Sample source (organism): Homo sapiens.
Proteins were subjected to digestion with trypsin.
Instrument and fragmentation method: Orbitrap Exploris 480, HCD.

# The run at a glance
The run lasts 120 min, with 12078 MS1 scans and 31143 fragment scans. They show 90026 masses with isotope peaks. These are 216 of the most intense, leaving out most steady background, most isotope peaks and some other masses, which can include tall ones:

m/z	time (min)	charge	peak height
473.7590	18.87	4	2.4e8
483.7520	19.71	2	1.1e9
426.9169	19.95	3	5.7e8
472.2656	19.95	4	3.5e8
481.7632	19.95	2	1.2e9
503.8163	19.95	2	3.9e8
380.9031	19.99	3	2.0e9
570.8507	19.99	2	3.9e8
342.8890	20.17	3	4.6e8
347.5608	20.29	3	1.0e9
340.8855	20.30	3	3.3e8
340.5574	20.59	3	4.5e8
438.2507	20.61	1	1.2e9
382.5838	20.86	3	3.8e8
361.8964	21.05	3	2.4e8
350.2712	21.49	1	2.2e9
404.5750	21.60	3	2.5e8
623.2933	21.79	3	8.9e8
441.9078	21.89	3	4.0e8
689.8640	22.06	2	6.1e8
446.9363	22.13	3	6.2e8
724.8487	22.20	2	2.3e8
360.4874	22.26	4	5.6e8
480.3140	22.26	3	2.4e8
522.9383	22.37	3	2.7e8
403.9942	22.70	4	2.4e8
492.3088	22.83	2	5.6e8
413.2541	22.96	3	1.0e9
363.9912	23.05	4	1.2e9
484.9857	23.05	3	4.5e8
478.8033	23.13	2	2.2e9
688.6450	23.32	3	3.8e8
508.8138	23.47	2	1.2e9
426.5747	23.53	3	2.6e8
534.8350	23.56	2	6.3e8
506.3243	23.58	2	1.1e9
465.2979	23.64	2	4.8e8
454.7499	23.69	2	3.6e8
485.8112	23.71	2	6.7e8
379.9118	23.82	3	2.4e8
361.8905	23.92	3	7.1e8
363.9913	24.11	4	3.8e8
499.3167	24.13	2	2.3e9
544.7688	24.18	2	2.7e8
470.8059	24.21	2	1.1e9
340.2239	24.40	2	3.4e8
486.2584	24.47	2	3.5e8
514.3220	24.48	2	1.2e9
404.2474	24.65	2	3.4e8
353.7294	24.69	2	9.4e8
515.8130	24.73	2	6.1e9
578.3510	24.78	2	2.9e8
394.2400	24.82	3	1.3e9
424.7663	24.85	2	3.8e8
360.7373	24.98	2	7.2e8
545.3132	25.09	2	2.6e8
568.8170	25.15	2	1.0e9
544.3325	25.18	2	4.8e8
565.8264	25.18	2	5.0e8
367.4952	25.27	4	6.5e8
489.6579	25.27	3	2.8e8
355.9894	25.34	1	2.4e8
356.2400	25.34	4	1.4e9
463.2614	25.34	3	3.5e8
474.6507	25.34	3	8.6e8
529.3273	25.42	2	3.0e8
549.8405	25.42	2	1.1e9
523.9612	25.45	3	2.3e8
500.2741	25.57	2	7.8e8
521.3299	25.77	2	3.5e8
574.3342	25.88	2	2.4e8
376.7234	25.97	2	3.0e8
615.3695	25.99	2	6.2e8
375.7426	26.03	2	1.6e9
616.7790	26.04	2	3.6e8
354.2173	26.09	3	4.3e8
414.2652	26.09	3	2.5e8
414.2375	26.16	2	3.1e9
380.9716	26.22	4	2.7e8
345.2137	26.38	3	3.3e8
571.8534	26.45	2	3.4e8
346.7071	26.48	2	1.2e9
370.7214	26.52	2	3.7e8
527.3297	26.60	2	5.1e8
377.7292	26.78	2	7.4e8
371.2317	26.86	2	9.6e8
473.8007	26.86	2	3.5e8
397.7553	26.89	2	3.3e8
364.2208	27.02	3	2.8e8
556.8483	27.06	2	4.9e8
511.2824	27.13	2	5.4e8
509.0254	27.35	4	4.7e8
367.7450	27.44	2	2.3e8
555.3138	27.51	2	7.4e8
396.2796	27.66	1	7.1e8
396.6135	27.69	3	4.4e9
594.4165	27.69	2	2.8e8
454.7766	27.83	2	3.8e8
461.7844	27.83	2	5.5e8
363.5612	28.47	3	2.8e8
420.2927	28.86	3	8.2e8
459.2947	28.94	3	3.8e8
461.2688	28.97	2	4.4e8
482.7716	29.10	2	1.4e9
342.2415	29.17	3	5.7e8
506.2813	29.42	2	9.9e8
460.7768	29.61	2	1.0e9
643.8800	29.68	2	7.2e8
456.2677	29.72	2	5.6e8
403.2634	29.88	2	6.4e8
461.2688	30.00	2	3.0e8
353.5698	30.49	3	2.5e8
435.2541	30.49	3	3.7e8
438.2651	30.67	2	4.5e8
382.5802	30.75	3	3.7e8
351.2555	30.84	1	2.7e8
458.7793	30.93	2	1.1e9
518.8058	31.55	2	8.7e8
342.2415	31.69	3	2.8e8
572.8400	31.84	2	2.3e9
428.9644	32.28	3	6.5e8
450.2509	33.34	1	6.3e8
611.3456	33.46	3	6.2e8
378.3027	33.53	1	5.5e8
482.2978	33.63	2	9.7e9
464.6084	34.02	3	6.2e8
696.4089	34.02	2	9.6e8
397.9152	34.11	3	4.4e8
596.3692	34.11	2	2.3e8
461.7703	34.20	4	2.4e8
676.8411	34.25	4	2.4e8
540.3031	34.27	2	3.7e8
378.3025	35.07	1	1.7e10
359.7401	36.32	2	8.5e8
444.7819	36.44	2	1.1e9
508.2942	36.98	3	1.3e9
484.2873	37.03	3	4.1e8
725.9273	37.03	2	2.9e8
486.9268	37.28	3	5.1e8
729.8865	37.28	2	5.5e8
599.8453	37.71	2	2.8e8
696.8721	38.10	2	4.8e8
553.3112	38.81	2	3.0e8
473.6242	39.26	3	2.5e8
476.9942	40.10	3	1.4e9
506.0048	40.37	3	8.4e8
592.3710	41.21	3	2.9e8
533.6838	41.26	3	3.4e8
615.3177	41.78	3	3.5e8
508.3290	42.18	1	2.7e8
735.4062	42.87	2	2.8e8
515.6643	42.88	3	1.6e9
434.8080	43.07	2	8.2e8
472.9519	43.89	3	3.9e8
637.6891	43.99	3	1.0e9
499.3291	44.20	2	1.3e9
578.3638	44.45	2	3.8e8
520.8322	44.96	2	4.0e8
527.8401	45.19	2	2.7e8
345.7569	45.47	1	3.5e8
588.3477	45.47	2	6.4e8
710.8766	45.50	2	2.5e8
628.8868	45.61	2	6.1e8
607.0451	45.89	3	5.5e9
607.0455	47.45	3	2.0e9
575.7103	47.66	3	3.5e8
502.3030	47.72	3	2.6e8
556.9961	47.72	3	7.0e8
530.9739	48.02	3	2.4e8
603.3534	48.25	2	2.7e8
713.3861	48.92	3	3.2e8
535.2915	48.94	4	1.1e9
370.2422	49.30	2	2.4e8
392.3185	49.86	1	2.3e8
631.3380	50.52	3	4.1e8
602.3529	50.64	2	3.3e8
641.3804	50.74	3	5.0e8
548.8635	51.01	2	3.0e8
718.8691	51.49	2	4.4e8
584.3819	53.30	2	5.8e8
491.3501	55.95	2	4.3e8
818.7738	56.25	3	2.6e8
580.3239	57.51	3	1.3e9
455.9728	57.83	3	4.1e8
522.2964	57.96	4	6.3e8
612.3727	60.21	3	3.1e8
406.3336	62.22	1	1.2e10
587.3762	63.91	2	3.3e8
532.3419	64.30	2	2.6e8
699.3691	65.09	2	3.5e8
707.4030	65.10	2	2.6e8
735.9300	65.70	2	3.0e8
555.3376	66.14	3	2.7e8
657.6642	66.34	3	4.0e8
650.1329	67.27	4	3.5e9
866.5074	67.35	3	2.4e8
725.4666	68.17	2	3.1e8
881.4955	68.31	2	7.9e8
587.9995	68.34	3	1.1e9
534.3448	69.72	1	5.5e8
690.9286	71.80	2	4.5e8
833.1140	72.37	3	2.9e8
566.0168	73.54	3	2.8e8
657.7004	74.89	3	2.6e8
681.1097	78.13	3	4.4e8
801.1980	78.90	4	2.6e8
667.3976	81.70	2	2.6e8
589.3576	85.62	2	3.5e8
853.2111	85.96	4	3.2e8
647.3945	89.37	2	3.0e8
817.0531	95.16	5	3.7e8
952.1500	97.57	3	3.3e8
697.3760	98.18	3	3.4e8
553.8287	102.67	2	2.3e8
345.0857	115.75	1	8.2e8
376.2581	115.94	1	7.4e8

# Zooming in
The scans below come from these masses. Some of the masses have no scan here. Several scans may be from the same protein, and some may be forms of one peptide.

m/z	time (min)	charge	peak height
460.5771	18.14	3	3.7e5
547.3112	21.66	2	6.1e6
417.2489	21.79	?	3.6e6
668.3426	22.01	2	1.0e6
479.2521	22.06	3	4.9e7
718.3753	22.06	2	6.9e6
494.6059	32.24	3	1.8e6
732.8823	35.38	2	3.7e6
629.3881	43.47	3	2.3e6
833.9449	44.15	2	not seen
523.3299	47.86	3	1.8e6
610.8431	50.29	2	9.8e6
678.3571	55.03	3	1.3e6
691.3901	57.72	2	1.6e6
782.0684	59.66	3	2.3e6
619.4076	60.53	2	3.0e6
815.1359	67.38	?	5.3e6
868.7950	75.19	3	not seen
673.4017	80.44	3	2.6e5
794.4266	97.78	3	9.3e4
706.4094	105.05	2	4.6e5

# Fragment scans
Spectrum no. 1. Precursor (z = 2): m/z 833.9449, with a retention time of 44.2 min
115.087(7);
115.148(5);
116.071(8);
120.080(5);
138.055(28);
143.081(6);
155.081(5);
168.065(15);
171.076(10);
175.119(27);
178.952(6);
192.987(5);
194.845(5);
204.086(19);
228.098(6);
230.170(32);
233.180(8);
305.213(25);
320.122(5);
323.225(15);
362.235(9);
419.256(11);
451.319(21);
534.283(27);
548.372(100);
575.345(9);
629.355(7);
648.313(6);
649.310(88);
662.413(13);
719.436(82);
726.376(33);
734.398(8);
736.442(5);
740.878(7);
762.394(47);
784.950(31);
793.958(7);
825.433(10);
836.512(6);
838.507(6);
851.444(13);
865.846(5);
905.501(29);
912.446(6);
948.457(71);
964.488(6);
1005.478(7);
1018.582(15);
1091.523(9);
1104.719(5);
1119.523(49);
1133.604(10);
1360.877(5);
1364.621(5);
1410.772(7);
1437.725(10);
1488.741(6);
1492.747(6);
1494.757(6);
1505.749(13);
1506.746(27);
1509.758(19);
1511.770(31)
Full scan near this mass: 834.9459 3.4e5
Assignment: (+304.21)-NDDIADGNPK(+304.21) [confident]
Marked peaks:
548.372 → y(2)
649.310 → b(3)
719.436 → y(4)
948.457 → b(6)
1119.523 → b(8)
762.394 → b(4)
905.501 → y(6)
534.283 → b(2)
305.213 → whole tag
451.319 → y(1)
1018.582 → y(7)
662.413 → y(3)
419.256 → b(1)
825.433 → precursor-NH3++
1133.604 → y(8)
1091.523 → a(8)
734.398 → a(4)
1005.478 → b(7)

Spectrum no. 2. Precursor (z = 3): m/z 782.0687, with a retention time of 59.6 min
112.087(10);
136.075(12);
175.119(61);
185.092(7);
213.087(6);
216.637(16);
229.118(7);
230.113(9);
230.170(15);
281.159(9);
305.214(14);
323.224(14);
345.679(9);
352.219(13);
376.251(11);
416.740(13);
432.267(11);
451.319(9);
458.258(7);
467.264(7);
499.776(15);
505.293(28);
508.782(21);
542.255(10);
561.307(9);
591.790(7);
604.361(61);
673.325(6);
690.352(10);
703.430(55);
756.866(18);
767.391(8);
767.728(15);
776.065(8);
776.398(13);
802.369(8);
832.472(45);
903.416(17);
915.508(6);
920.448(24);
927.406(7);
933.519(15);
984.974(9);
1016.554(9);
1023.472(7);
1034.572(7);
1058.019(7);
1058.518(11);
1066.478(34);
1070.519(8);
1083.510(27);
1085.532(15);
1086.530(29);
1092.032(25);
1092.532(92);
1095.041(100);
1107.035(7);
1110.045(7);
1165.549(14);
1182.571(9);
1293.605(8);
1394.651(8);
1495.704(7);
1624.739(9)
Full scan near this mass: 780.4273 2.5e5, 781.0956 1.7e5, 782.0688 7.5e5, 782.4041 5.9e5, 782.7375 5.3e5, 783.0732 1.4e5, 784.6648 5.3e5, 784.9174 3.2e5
Assignment: (+304.21)-AEVVETTQVYTEEETRR [confident]
Marked peaks:
604.361 → b(3)
175.119 → y(1)
703.430 → b(4)
832.472 → b(5)
1066.478 → y(8)-NH3
505.293 → b(2)
1083.510 → y(8)
920.448 → y(7)
756.866 → y(12)++
903.416 → y(7)-NH3
216.637 → y(3)++
933.519 → b(6)
305.214 → whole tag
1165.549 → y(9)-NH3
776.398 → precursor-NH3+++
136.075 → imm. Y
376.251 → b(1)
432.267 → y(3)
542.255 → y(8)++
112.087 → imm. R-NH3
690.352 → y(5)
984.974 → y(16)++
345.679 → y(5)++
1182.571 → y(9)
230.113 → TQ internal
1016.554 → b(7)-H2O
561.307 → y(4)
1624.739 → y(13)-NH3
281.159 → y(4)++
1394.651 → y(11)-NH3
802.369 → y(6)-NH3
1293.605 → y(10)-NH3
776.065 → precursor-H2O+++
229.118 → EV internal
1495.704 → y(12)-NH3
591.790 → y(9)++
1034.572 → b(7)
915.508 → b(6)-H2O
673.325 → y(5)-NH3

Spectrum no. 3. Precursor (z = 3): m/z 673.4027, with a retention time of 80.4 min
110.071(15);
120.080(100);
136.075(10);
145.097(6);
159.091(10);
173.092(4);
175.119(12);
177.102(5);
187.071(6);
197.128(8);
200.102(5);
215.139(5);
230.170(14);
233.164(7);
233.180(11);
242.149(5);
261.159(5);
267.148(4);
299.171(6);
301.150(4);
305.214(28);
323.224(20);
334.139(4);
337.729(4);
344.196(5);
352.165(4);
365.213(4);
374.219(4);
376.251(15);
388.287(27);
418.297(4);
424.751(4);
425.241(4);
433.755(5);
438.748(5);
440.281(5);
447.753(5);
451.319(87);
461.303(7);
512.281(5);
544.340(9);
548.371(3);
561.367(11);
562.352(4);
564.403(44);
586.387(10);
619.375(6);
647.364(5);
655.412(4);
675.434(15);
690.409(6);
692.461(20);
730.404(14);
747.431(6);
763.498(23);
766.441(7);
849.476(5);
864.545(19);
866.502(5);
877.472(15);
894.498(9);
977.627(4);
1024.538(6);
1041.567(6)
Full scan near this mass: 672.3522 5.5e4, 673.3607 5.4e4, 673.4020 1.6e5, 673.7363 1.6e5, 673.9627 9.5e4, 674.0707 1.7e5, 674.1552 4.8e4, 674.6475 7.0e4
Assignment: QK(+304.21)EGFFLTAQLK(+304.21) [confident]
Marked peaks:
120.080 → imm. F
451.319 → y(1)
564.403 → y(2)
305.214 → whole tag
763.498 → y(4)
692.461 → y(3)
864.545 → y(5)
675.434 → y(3)-NH3
877.472 → b(5)-NH3
730.404 → b(4)-NH3
561.367 → b(2)
894.498 → b(5)
544.340 → b(2)-NH3
197.128 → LT-H2O internal
233.164 → FL-CO internal
766.441 → K(+304.21)EGF internal
690.409 → b(3)
1041.567 → b(6)
747.431 → b(4)
619.375 → K(+304.21)EG internal
145.097 → TA-CO internal
187.071 → EG internal
1024.538 → b(6)-NH3
200.102 → AQ internal
215.139 → LT internal
438.748 → b(5)-H2O++
242.149 → QL internal
261.159 → FL internal
512.281 → b(6)-H2O++
866.502 → a(5)
447.753 → b(5)++
977.627 → y(6)
352.165 → GFF internal
173.092 → TA internal
365.213 → b(4)-H2O++
374.219 → b(4)++
334.139 → EGF internal
562.352 → K(+304.21)E internal
301.150 → TAQ internal

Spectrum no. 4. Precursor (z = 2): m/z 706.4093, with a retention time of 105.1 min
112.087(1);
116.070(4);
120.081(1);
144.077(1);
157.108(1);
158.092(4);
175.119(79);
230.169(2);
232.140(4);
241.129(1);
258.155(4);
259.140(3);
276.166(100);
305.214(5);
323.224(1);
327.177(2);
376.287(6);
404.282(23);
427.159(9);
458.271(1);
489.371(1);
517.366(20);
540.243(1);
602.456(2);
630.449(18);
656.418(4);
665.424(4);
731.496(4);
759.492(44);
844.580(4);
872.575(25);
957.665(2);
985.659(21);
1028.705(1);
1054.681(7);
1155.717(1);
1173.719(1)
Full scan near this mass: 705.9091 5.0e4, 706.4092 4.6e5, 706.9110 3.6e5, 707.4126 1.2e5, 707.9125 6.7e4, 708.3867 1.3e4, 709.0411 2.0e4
Assignment: (+304.21)-VLIEILC(+47.98)TR [fairly confident]
Marked peaks:
276.166 → y(2)
175.119 → y(1)
759.492 → b(4)
872.575 → b(5)
404.282 → b(1)
985.659 → b(6)
517.366 → b(2)
630.449 → b(3)
427.159 → y(3)
376.287 → a(1)
305.214 → whole tag
158.092 → y(1)-NH3
731.496 → a(4)
844.580 → a(5)
258.155 → y(2)-H2O
259.140 → y(2)-NH3
602.456 → a(3)
957.665 → a(6)
112.087 → imm. R-NH3
540.243 → y(4)
157.108 → y(1)-H2O
489.371 → a(2)

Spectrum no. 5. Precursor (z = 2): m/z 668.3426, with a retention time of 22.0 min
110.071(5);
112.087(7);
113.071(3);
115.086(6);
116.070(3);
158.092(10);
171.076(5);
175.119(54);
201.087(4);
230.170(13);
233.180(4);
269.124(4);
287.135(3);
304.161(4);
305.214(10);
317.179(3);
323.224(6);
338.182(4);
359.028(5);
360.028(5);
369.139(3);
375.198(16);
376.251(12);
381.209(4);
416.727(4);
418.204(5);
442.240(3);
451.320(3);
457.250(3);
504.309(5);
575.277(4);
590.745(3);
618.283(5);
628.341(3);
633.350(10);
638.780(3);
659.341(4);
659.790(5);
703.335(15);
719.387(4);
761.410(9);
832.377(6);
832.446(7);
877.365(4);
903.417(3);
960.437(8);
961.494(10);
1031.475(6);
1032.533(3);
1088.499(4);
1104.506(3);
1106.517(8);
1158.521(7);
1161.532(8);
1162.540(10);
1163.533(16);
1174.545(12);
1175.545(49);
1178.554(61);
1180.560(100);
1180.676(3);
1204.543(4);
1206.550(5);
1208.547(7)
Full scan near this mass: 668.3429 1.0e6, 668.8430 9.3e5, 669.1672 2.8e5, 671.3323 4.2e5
Assignment: (+304.21)-AQQ(+0.98)QAEAER [confident]
Marked peaks:
175.119 → y(1)
375.198 → y(3)
703.335 → y(6)
376.251 → b(1)
305.214 → whole tag
633.350 → b(3)
158.092 → y(1)-NH3
961.494 → b(6)
761.410 → b(4)
960.437 → y(8)
832.446 → b(5)
112.087 → imm. R-NH3
832.377 → y(7)
504.309 → b(2)
659.341 → precursor-H2O++
575.277 → y(5)
304.161 → y(2)
287.135 → y(2)-NH3
1032.533 → b(7)

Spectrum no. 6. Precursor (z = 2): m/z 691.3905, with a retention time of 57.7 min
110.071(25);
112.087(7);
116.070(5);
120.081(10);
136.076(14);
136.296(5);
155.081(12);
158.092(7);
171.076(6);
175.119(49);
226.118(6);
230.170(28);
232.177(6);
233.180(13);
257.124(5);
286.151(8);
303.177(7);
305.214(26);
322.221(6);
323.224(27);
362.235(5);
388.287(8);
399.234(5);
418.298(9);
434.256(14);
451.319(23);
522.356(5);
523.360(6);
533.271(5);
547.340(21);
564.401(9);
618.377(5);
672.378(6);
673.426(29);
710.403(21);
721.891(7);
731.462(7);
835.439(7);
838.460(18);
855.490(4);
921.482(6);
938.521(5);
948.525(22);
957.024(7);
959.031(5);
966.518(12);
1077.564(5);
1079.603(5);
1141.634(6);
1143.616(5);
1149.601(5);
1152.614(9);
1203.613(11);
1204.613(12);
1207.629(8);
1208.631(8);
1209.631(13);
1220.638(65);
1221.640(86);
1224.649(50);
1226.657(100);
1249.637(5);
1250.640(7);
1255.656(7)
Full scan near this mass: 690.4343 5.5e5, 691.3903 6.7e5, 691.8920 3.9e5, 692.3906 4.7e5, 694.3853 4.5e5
Assignment: (+304.21)-ELYQQLQR [confident]
Marked peaks:
175.119 → y(1)
305.214 → whole tag
948.525 → y(7)
710.403 → b(3)
547.340 → b(2)
838.460 → b(4)
136.076 → imm. Y
434.256 → b(1)
966.518 → b(5)
286.151 → y(2)-NH3
112.087 → imm. R-NH3
303.177 → y(2)
158.092 → y(1)-NH3
835.439 → y(6)
672.378 → y(5)
938.521 → a(5)
1079.603 → b(6)
399.234 → y(3)-NH3
533.271 → LYQQ internal

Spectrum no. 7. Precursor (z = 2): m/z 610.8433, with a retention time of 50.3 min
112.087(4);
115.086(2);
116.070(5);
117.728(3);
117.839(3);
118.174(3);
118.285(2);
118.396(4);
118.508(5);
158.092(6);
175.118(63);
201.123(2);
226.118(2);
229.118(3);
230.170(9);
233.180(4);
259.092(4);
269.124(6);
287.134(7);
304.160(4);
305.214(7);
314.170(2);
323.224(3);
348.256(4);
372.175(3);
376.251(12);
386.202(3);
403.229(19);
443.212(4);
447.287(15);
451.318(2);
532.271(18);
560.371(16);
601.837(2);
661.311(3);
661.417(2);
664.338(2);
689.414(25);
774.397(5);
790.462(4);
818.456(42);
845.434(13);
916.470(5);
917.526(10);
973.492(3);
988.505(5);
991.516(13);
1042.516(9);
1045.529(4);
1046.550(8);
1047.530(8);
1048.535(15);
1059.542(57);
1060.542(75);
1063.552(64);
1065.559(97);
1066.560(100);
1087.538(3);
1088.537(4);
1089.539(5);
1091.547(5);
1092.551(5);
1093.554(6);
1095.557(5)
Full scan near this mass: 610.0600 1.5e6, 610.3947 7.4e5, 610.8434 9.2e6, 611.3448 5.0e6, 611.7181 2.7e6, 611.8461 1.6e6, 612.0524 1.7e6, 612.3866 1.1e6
Assignment: (+304.21)-AALEEVER [confident]
Marked peaks:
175.118 → y(1)
818.456 → b(5)
689.414 → b(4)
403.229 → y(3)
532.271 → y(4)
560.371 → b(3)
447.287 → b(2)
845.434 → y(7)
376.251 → b(1)
917.526 → b(6)
287.134 → y(2)-NH3
305.214 → whole tag
158.092 → y(1)-NH3
774.397 → y(6)
348.256 → a(1)
112.087 → imm. R-NH3
304.160 → y(2)
443.212 → ALEE internal
790.462 → a(5)
661.311 → y(5)
386.202 → y(3)-NH3
372.175 → LEE internal
661.417 → a(4)
601.837 → precursor-H2O++
314.170 → ALE internal

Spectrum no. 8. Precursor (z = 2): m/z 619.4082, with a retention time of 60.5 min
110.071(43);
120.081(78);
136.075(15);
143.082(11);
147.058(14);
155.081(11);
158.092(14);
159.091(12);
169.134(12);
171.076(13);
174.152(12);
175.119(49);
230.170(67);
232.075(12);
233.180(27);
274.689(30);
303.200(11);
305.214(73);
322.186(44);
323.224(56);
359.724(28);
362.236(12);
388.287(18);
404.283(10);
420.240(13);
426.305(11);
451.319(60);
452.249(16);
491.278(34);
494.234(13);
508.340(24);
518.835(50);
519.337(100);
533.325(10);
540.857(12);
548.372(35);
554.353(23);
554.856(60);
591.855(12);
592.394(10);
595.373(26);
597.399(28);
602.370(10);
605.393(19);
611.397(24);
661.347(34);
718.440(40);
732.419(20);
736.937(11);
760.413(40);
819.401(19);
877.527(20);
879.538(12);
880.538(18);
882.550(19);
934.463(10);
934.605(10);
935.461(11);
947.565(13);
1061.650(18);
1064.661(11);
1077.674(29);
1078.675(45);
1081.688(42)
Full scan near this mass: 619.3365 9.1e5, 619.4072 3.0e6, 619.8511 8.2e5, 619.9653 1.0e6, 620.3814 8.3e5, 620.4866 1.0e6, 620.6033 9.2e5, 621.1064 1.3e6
Assignment: no peptide assigned

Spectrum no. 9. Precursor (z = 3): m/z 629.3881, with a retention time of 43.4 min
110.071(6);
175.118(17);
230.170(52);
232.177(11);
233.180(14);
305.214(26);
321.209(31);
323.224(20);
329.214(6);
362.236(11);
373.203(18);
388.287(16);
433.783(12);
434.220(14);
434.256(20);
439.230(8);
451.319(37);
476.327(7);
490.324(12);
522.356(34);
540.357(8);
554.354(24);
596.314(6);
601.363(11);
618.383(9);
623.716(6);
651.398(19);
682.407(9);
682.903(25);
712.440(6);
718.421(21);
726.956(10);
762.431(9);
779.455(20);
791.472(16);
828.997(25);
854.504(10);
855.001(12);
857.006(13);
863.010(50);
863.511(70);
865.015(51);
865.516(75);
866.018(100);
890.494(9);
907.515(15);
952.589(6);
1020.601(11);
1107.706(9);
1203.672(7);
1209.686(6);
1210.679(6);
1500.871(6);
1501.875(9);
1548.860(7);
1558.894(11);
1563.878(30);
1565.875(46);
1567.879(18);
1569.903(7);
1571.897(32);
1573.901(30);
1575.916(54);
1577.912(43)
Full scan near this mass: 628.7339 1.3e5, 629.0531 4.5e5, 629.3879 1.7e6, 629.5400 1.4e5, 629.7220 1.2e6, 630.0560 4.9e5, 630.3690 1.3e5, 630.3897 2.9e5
Assignment: (+304.21)-EK(+304.21)LQQEAK(+304.21) [confident]
Marked peaks:
451.319 → y(1)
522.356 → y(2)
305.214 → whole tag
682.903 → b(6)++
554.354 → b(4)++
718.421 → b(7)++
779.455 → y(4)
434.256 → b(1)
651.398 → y(3)
907.515 → y(5)
490.324 → b(3)++
433.783 → b(2)++
1020.601 → y(6)
726.956 → y(7)++
890.494 → y(5)-NH3
618.383 → b(5)++
762.431 → y(4)-NH3
1107.706 → b(4)
623.716 → precursor-NH3+++

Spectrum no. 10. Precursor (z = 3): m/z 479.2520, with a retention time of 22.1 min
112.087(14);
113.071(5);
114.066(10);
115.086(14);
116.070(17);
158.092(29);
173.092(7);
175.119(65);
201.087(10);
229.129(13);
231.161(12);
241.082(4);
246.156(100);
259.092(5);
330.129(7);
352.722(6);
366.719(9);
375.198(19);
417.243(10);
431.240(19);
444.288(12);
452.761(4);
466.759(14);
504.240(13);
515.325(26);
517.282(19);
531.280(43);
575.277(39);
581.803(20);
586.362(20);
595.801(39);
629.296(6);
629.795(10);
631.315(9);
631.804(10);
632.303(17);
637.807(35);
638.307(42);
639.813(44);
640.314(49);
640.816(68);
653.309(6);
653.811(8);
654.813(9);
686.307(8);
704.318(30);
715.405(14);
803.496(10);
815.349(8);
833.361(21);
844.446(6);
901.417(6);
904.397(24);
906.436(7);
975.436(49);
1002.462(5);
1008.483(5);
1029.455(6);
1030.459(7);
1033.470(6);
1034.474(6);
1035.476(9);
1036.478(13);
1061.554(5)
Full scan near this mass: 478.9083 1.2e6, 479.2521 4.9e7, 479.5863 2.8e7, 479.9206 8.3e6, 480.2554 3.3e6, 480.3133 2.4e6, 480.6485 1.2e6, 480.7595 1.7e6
Assignment: (+304.21)-RAAEEAEEAR [confident]
Marked peaks:
246.156 → y(2)
175.119 → y(1)
975.436 → y(9)
531.280 → b(7)++
595.801 → b(8)++
575.277 → y(5)
704.318 → y(6)
158.092 → y(1)-NH3
515.325 → b(2)-NH3
904.397 → y(8)
833.361 → y(7)
586.362 → b(3)-NH3
431.240 → b(5)++
375.198 → y(3)
112.087 → imm. R-NH3
466.759 → b(6)++
715.405 → b(4)-NH3
229.129 → y(2)-NH3
504.240 → y(4)
231.161 → b(1)++
201.087 → AE internal
631.315 → b(9)++
366.719 → b(4)++
686.307 → y(6)-H2O
815.349 → y(7)-H2O
330.129 → AEE internal
173.092 → AE-CO internal
844.446 → b(5)-NH3
1061.554 → b(7)
259.092 → EE internal
241.082 → EE-H2O internal

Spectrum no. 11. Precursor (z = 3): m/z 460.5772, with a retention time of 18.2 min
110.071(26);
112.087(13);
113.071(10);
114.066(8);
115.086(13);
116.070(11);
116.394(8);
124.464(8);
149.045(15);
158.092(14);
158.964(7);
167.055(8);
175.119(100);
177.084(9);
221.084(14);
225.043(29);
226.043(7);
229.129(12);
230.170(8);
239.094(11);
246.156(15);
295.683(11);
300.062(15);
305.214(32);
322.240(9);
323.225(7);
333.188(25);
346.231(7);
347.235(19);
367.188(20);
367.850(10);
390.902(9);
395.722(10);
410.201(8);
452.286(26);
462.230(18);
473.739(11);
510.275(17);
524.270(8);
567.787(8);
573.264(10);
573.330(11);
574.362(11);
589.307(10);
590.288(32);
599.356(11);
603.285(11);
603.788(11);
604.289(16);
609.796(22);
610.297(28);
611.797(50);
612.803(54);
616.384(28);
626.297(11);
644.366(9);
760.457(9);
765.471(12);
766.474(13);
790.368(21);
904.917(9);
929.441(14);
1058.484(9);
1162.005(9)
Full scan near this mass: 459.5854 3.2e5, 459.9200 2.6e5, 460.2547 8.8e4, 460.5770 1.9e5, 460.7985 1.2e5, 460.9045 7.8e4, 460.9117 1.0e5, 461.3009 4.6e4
Assignment: (+304.21)-ERAEQESAR [confident]
Marked peaks:
175.119 → y(1)
590.288 → y(5)
305.214 → whole tag
333.188 → y(3)
790.368 → y(7)
462.230 → y(4)
246.156 → y(2)
158.092 → y(1)-NH3
929.441 → y(8)-NH3
112.087 → imm. R-NH3
229.129 → y(2)-NH3
573.330 → b(2)-NH3
295.683 → b(2)++
473.739 → y(8)++
573.264 → y(5)-NH3
395.722 → b(4)++
644.366 → b(3)-NH3
567.787 → b(7)++
524.270 → b(6)++

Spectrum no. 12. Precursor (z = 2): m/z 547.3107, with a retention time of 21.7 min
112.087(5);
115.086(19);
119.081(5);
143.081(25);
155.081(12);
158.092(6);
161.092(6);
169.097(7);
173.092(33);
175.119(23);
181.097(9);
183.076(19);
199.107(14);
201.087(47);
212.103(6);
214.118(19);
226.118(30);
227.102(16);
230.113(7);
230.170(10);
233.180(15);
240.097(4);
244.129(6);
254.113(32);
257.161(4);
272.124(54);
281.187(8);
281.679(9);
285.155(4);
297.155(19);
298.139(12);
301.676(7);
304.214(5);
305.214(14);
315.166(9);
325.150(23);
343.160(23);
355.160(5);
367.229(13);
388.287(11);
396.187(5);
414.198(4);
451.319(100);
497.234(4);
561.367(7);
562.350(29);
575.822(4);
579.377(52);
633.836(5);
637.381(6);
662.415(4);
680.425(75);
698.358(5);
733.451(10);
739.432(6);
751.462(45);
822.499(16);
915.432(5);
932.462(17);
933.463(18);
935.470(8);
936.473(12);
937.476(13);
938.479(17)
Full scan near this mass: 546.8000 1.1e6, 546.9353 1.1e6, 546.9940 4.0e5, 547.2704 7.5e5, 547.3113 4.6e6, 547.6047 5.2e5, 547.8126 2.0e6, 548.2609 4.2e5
Assignment: EAAAATQK(+304.21) [confident]
Marked peaks:
451.319 → y(1)
680.425 → y(3)
272.124 → b(3)
579.377 → y(2)
201.087 → b(2)
751.462 → y(4)
173.092 → a(2)
254.113 → b(3)-H2O
562.350 → y(2)-NH3
143.081 → AA internal
343.160 → b(4)
325.150 → b(4)-H2O
183.076 → b(2)-H2O
214.118 → AAA internal
115.086 → AA-CO internal
822.499 → y(5)
305.214 → whole tag
367.229 → y(4)-H2O++
733.451 → y(4)-H2O
315.166 → a(4)
561.367 → y(2)-H2O
230.113 → TQ internal
212.103 → TQ-H2O internal
244.129 → a(3)
396.187 → b(5)-H2O
285.155 → AAAA internal
497.234 → b(6)-H2O
662.415 → y(3)-H2O
414.198 → b(5)

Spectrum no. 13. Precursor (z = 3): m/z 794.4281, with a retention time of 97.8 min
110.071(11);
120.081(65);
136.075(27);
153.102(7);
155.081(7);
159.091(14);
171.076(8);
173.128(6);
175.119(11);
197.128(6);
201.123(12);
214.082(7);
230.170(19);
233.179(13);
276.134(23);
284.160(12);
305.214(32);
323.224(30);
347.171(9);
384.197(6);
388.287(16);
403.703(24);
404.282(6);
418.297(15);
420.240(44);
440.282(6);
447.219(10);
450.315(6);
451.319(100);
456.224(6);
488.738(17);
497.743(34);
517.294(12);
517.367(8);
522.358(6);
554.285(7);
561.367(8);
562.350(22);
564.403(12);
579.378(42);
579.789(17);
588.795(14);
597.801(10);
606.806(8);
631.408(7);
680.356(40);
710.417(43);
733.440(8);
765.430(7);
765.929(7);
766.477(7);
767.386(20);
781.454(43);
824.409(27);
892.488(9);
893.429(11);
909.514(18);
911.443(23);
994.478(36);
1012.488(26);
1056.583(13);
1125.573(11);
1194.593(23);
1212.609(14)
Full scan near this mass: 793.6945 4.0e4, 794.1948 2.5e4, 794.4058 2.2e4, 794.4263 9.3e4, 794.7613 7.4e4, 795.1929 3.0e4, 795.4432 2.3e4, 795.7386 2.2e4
Assignment: (+304.21)-DPYSGSTISLFQAMQK(+304.21) [confident]
Marked peaks:
451.319 → y(1)
120.081 → imm. F
420.240 → b(1)
710.417 → y(3)
781.454 → y(4)
579.378 → y(2)
680.356 → b(3)
994.478 → b(7)-H2O
305.214 → whole tag
136.075 → imm. Y
824.409 → b(5)
1012.488 → b(7)
276.134 → FQ internal
911.443 → b(6)
1194.593 → b(9)-H2O
562.350 → y(2)-NH3
767.386 → b(4)
909.514 → y(5)
1212.609 → b(9)
1056.583 → y(6)
201.123 → IS internal
517.294 → b(2)
893.429 → b(6)-H2O
1125.573 → b(8)
347.171 → FQA internal
892.488 → y(5)-NH3
561.367 → y(2)-H2O
173.128 → IS-CO internal

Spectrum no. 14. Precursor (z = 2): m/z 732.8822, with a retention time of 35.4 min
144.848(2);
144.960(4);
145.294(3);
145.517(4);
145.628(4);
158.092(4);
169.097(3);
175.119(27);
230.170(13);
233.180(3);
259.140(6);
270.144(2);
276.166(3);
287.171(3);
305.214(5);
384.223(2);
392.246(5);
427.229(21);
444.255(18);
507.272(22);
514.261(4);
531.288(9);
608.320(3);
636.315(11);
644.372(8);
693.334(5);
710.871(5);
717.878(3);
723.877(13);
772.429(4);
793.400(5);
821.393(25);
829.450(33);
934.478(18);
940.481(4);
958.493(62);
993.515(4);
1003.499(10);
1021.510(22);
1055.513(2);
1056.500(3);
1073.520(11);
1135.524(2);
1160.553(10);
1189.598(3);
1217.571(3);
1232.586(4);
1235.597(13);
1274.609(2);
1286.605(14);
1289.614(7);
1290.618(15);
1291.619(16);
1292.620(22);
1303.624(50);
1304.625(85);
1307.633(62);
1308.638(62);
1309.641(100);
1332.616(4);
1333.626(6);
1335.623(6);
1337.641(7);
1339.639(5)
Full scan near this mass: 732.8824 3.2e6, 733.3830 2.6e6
Assignment: (+304.21)-SDEGQLSPATR [confident]
Marked peaks:
958.493 → y(9)
829.450 → y(8)
175.119 → y(1)
821.393 → b(5)
1021.510 → b(7)
507.272 → b(2)
427.229 → y(4)-NH3
444.255 → y(4)
934.478 → b(6)
723.877 → precursor-H2O++
636.315 → b(3)
1073.520 → y(10)
1003.499 → b(7)-H2O
531.288 → y(5)
644.372 → y(6)
259.140 → y(2)-NH3
693.334 → b(4)
305.214 → whole tag
793.400 → a(5)
392.246 → b(1)
772.429 → y(7)
158.092 → y(1)-NH3
514.261 → y(5)-NH3
993.515 → a(7)
940.481 → y(9)-H2O
276.166 → y(2)
608.320 → a(3)
1189.598 → b(9)
1056.500 → y(10)-NH3
1055.513 → y(10)-H2O
270.144 → PAT internal

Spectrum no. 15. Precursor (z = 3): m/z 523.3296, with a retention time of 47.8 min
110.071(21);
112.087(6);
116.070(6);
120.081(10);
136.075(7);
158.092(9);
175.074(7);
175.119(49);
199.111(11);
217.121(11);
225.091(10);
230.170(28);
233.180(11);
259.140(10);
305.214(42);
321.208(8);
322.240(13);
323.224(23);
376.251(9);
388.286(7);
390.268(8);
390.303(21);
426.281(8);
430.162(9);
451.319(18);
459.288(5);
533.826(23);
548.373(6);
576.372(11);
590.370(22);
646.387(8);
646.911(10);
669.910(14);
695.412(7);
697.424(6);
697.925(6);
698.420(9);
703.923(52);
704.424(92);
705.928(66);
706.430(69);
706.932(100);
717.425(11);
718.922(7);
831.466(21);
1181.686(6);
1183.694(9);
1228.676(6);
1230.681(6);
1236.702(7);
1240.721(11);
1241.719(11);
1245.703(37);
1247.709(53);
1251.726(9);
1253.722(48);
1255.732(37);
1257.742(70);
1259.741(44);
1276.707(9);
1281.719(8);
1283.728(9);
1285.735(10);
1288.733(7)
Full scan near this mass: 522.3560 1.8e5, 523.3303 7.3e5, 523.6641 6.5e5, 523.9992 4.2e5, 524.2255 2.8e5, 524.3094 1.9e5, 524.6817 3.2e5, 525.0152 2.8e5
Assignment: (+304.21)-K(+304.21)NAGSLLTR [fairly confident]
Marked peaks:
175.119 → y(1)
305.214 → whole tag
533.826 → b(5)++
590.370 → b(6)++
831.466 → y(8)
717.425 → y(7)
646.911 → b(7)++
259.140 → y(2)-NH3
158.092 → y(1)-NH3
646.387 → y(6)
426.281 → b(2)++
112.087 → imm. R-NH3

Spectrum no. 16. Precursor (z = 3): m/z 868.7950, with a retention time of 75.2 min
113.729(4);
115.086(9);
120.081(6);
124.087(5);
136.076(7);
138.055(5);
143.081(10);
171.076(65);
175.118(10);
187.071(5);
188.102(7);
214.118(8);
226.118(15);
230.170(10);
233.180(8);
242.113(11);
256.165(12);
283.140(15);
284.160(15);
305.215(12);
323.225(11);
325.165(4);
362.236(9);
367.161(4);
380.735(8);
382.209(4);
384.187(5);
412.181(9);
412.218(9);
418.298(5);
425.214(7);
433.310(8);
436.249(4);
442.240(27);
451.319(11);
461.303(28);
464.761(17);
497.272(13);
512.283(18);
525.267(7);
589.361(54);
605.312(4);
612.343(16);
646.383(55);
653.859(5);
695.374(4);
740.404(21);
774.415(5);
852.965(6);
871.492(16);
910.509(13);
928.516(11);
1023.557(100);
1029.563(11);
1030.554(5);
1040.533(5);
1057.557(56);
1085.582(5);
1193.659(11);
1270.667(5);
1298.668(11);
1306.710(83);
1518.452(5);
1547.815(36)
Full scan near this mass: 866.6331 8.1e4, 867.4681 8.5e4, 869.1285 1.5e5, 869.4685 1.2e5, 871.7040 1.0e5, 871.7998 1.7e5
Assignment: (+304.21)-GVQGPQGEP(+15.99)GAP(+15.99)GLP(+15.99)GIQGLP(+15.99)GPR [leaning]
Marked peaks:
1023.557 → y(10)
1306.710 → y(13)
171.076 → P(+15.99)G internal
1057.557 → b(8)
646.383 → b(4)
589.361 → b(3)
1547.815 → y(16)
461.303 → b(2)
442.240 → y(4)
740.404 → y(7)
512.283 → y(10)++
871.492 → b(6)
612.343 → y(6)
283.140 → QGP internal
226.118 → PQ internal
284.160 → P(+15.99)GL internal
910.509 → y(9)
305.215 → whole tag
1193.659 → y(12)
242.113 → P(+15.99)GA internal
1029.563 → a(8)
928.516 → b(7)
1298.668 → b(11)
143.081 → P(+15.99)G-CO internal
175.118 → y(1)
412.181 → PQGE internal
362.236 → b(1)
412.218 → P(+15.99)GIQ internal
433.310 → a(2)
525.267 → P(+15.99)GAP(+15.99)GL internal
425.214 → y(4)-NH3
774.415 → y(16)++
1270.667 → a(11)
1040.533 → b(8)-NH3
653.859 → y(13)++
187.071 → GE internal
382.209 → VQGP internal

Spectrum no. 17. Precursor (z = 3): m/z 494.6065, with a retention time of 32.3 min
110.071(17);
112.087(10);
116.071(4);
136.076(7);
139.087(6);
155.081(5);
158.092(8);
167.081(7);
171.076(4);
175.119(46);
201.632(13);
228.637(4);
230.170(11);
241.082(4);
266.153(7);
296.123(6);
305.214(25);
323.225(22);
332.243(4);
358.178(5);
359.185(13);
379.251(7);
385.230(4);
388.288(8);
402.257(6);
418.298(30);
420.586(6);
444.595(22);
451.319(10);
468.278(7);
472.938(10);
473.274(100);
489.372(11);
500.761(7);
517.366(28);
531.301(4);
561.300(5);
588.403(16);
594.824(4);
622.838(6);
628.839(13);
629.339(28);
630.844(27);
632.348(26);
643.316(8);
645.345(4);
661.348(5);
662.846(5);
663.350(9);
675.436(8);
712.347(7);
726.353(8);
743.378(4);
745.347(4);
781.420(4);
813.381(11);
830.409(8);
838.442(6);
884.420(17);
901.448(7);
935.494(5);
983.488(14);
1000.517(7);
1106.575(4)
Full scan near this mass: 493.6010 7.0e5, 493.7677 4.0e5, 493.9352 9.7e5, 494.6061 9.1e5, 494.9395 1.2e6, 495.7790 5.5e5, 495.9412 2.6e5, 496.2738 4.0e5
Assignment: (+304.21)-LVASM(+15.99)EEARR [confident]
Marked peaks:
473.274 → precursor-CH4SO+++
175.119 → y(1)
418.298 → b(1)
517.366 → b(2)
305.214 → whole tag
588.403 → b(3)
201.632 → y(3)++
489.372 → a(2)
112.087 → imm. R-NH3
675.436 → b(4)
643.316 → y(5)-NH3
830.409 → y(7)-CH4SO
158.092 → y(1)-NH3
266.153 → y(4)++
901.448 → y(8)-CH4SO
1000.517 → y(9)-CH4SO
402.257 → y(3)
385.230 → y(3)-NH3
743.378 → y(6)-CH4SO
531.301 → y(4)
645.345 → b(9)-H2O++

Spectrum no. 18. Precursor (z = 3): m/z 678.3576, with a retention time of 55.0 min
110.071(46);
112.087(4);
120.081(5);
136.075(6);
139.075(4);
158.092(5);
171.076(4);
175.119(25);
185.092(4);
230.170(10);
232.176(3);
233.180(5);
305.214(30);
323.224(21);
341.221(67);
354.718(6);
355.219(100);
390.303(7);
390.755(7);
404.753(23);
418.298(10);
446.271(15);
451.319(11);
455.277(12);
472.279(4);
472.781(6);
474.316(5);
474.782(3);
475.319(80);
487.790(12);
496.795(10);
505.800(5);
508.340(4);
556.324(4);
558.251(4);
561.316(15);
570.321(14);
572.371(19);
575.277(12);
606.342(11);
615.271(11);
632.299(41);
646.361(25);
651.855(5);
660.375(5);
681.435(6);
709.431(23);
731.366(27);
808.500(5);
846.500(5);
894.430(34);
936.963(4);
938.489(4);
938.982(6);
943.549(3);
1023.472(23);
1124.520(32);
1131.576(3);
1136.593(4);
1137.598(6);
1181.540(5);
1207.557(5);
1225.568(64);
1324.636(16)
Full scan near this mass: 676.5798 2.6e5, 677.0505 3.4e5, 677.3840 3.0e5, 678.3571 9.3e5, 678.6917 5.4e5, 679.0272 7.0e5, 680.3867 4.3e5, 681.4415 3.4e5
Assignment: (+304.21)-LGPHVTTEYVGPSSER [confident]
Marked peaks:
355.219 → b(4)++
475.319 → b(2)
1225.568 → y(11)
110.071 → imm. H
632.299 → y(6)
894.430 → y(8)
1124.520 → y(10)
305.214 → whole tag
731.366 → y(7)
175.119 → y(1)
709.431 → b(4)
404.753 → b(5)++
1023.472 → y(9)
572.371 → b(3)
1324.636 → y(12)
446.271 → b(6)-H2O++
561.316 → b(8)-H2O++
570.321 → b(8)++
455.277 → b(6)++
575.277 → y(5)
615.271 → y(6)-NH3
496.795 → b(7)-H2O++
418.298 → b(1)
390.303 → a(1)
136.075 → imm. Y
681.435 → a(4)
1207.557 → y(11)-H2O
651.855 → b(9)++
158.092 → y(1)-NH3
808.500 → b(5)
505.800 → b(7)++
558.251 → y(5)-NH3
185.092 → PS internal
112.087 → imm. R-NH3

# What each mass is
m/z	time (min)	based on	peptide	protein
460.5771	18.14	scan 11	(+304.21)-ERAEQESAR	PLEC
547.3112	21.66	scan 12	EAAAATQK(+304.21)	PLEC
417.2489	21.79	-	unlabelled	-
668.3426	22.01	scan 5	(+304.21)-AQQ(+0.98)QAEAER	PLEC
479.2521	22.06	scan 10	(+304.21)-RAAEEAEEAR	PLEC
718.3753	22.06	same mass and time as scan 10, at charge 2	(+304.21)-RAAEEAEEAR	PLEC
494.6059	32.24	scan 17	(+304.21)-LVASM(+15.99)EEARR	PLEC
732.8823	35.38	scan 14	(+304.21)-SDEGQLSPATR	PLEC
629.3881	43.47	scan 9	(+304.21)-EK(+304.21)LQQEAK(+304.21)	PLEC
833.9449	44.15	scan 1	(+304.21)-NDDIADGNPK(+304.21)	PLEC
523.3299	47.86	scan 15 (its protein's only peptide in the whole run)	(+304.21)-K(+304.21)NAGSLLTR	ATP6V1C1 (rests on one peptide)
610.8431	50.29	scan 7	(+304.21)-AALEEVER	PLEC
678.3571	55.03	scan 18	(+304.21)-LGPHVTTEYVGPSSER	THBS2
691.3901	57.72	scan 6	(+304.21)-ELYQQLQR	PLEC
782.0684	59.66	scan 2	(+304.21)-AEVVETTQVYTEEETRR	PLEC
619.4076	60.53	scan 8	unlabelled	-
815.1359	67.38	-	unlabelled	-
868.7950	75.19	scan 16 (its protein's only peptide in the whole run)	(+304.21)-GVQGPQGEP(+15.99)GAP(+15.99)GLP(+15.99)GIQGLP(+15.99)GPR (uncertain)	COL16A1, if the peptide is right (rests on one peptide)
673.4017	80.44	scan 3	QK(+304.21)EGFFLTAQLK(+304.21)	THBS2
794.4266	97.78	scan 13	(+304.21)-DPYSGSTISLFQAMQK(+304.21)	PLEC
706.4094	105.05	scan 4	(+304.21)-VLIEILC(+47.98)TR	ANXA7

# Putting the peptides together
- Scans 1, 2, 5, 6, 7, 9, 10, 11, 12, 13, 14 and 17: 12 peptides of Plectin (PLEC, Q15149). These scans cover residues 259-268, 714-724, 1751-1759, 1879-1886, 2143-2150, 2163-2171, 2225-2234, 2597-2604, 2685-2694, 3132-3139, 3575-3590 and 3686-3702 of its 4684 residues.
- Scans 3 and 18: 2 peptides of Thrombospondin-2 (THBS2, P35442). These scans cover residues 80-91 and 246-261 of its 1172 residues.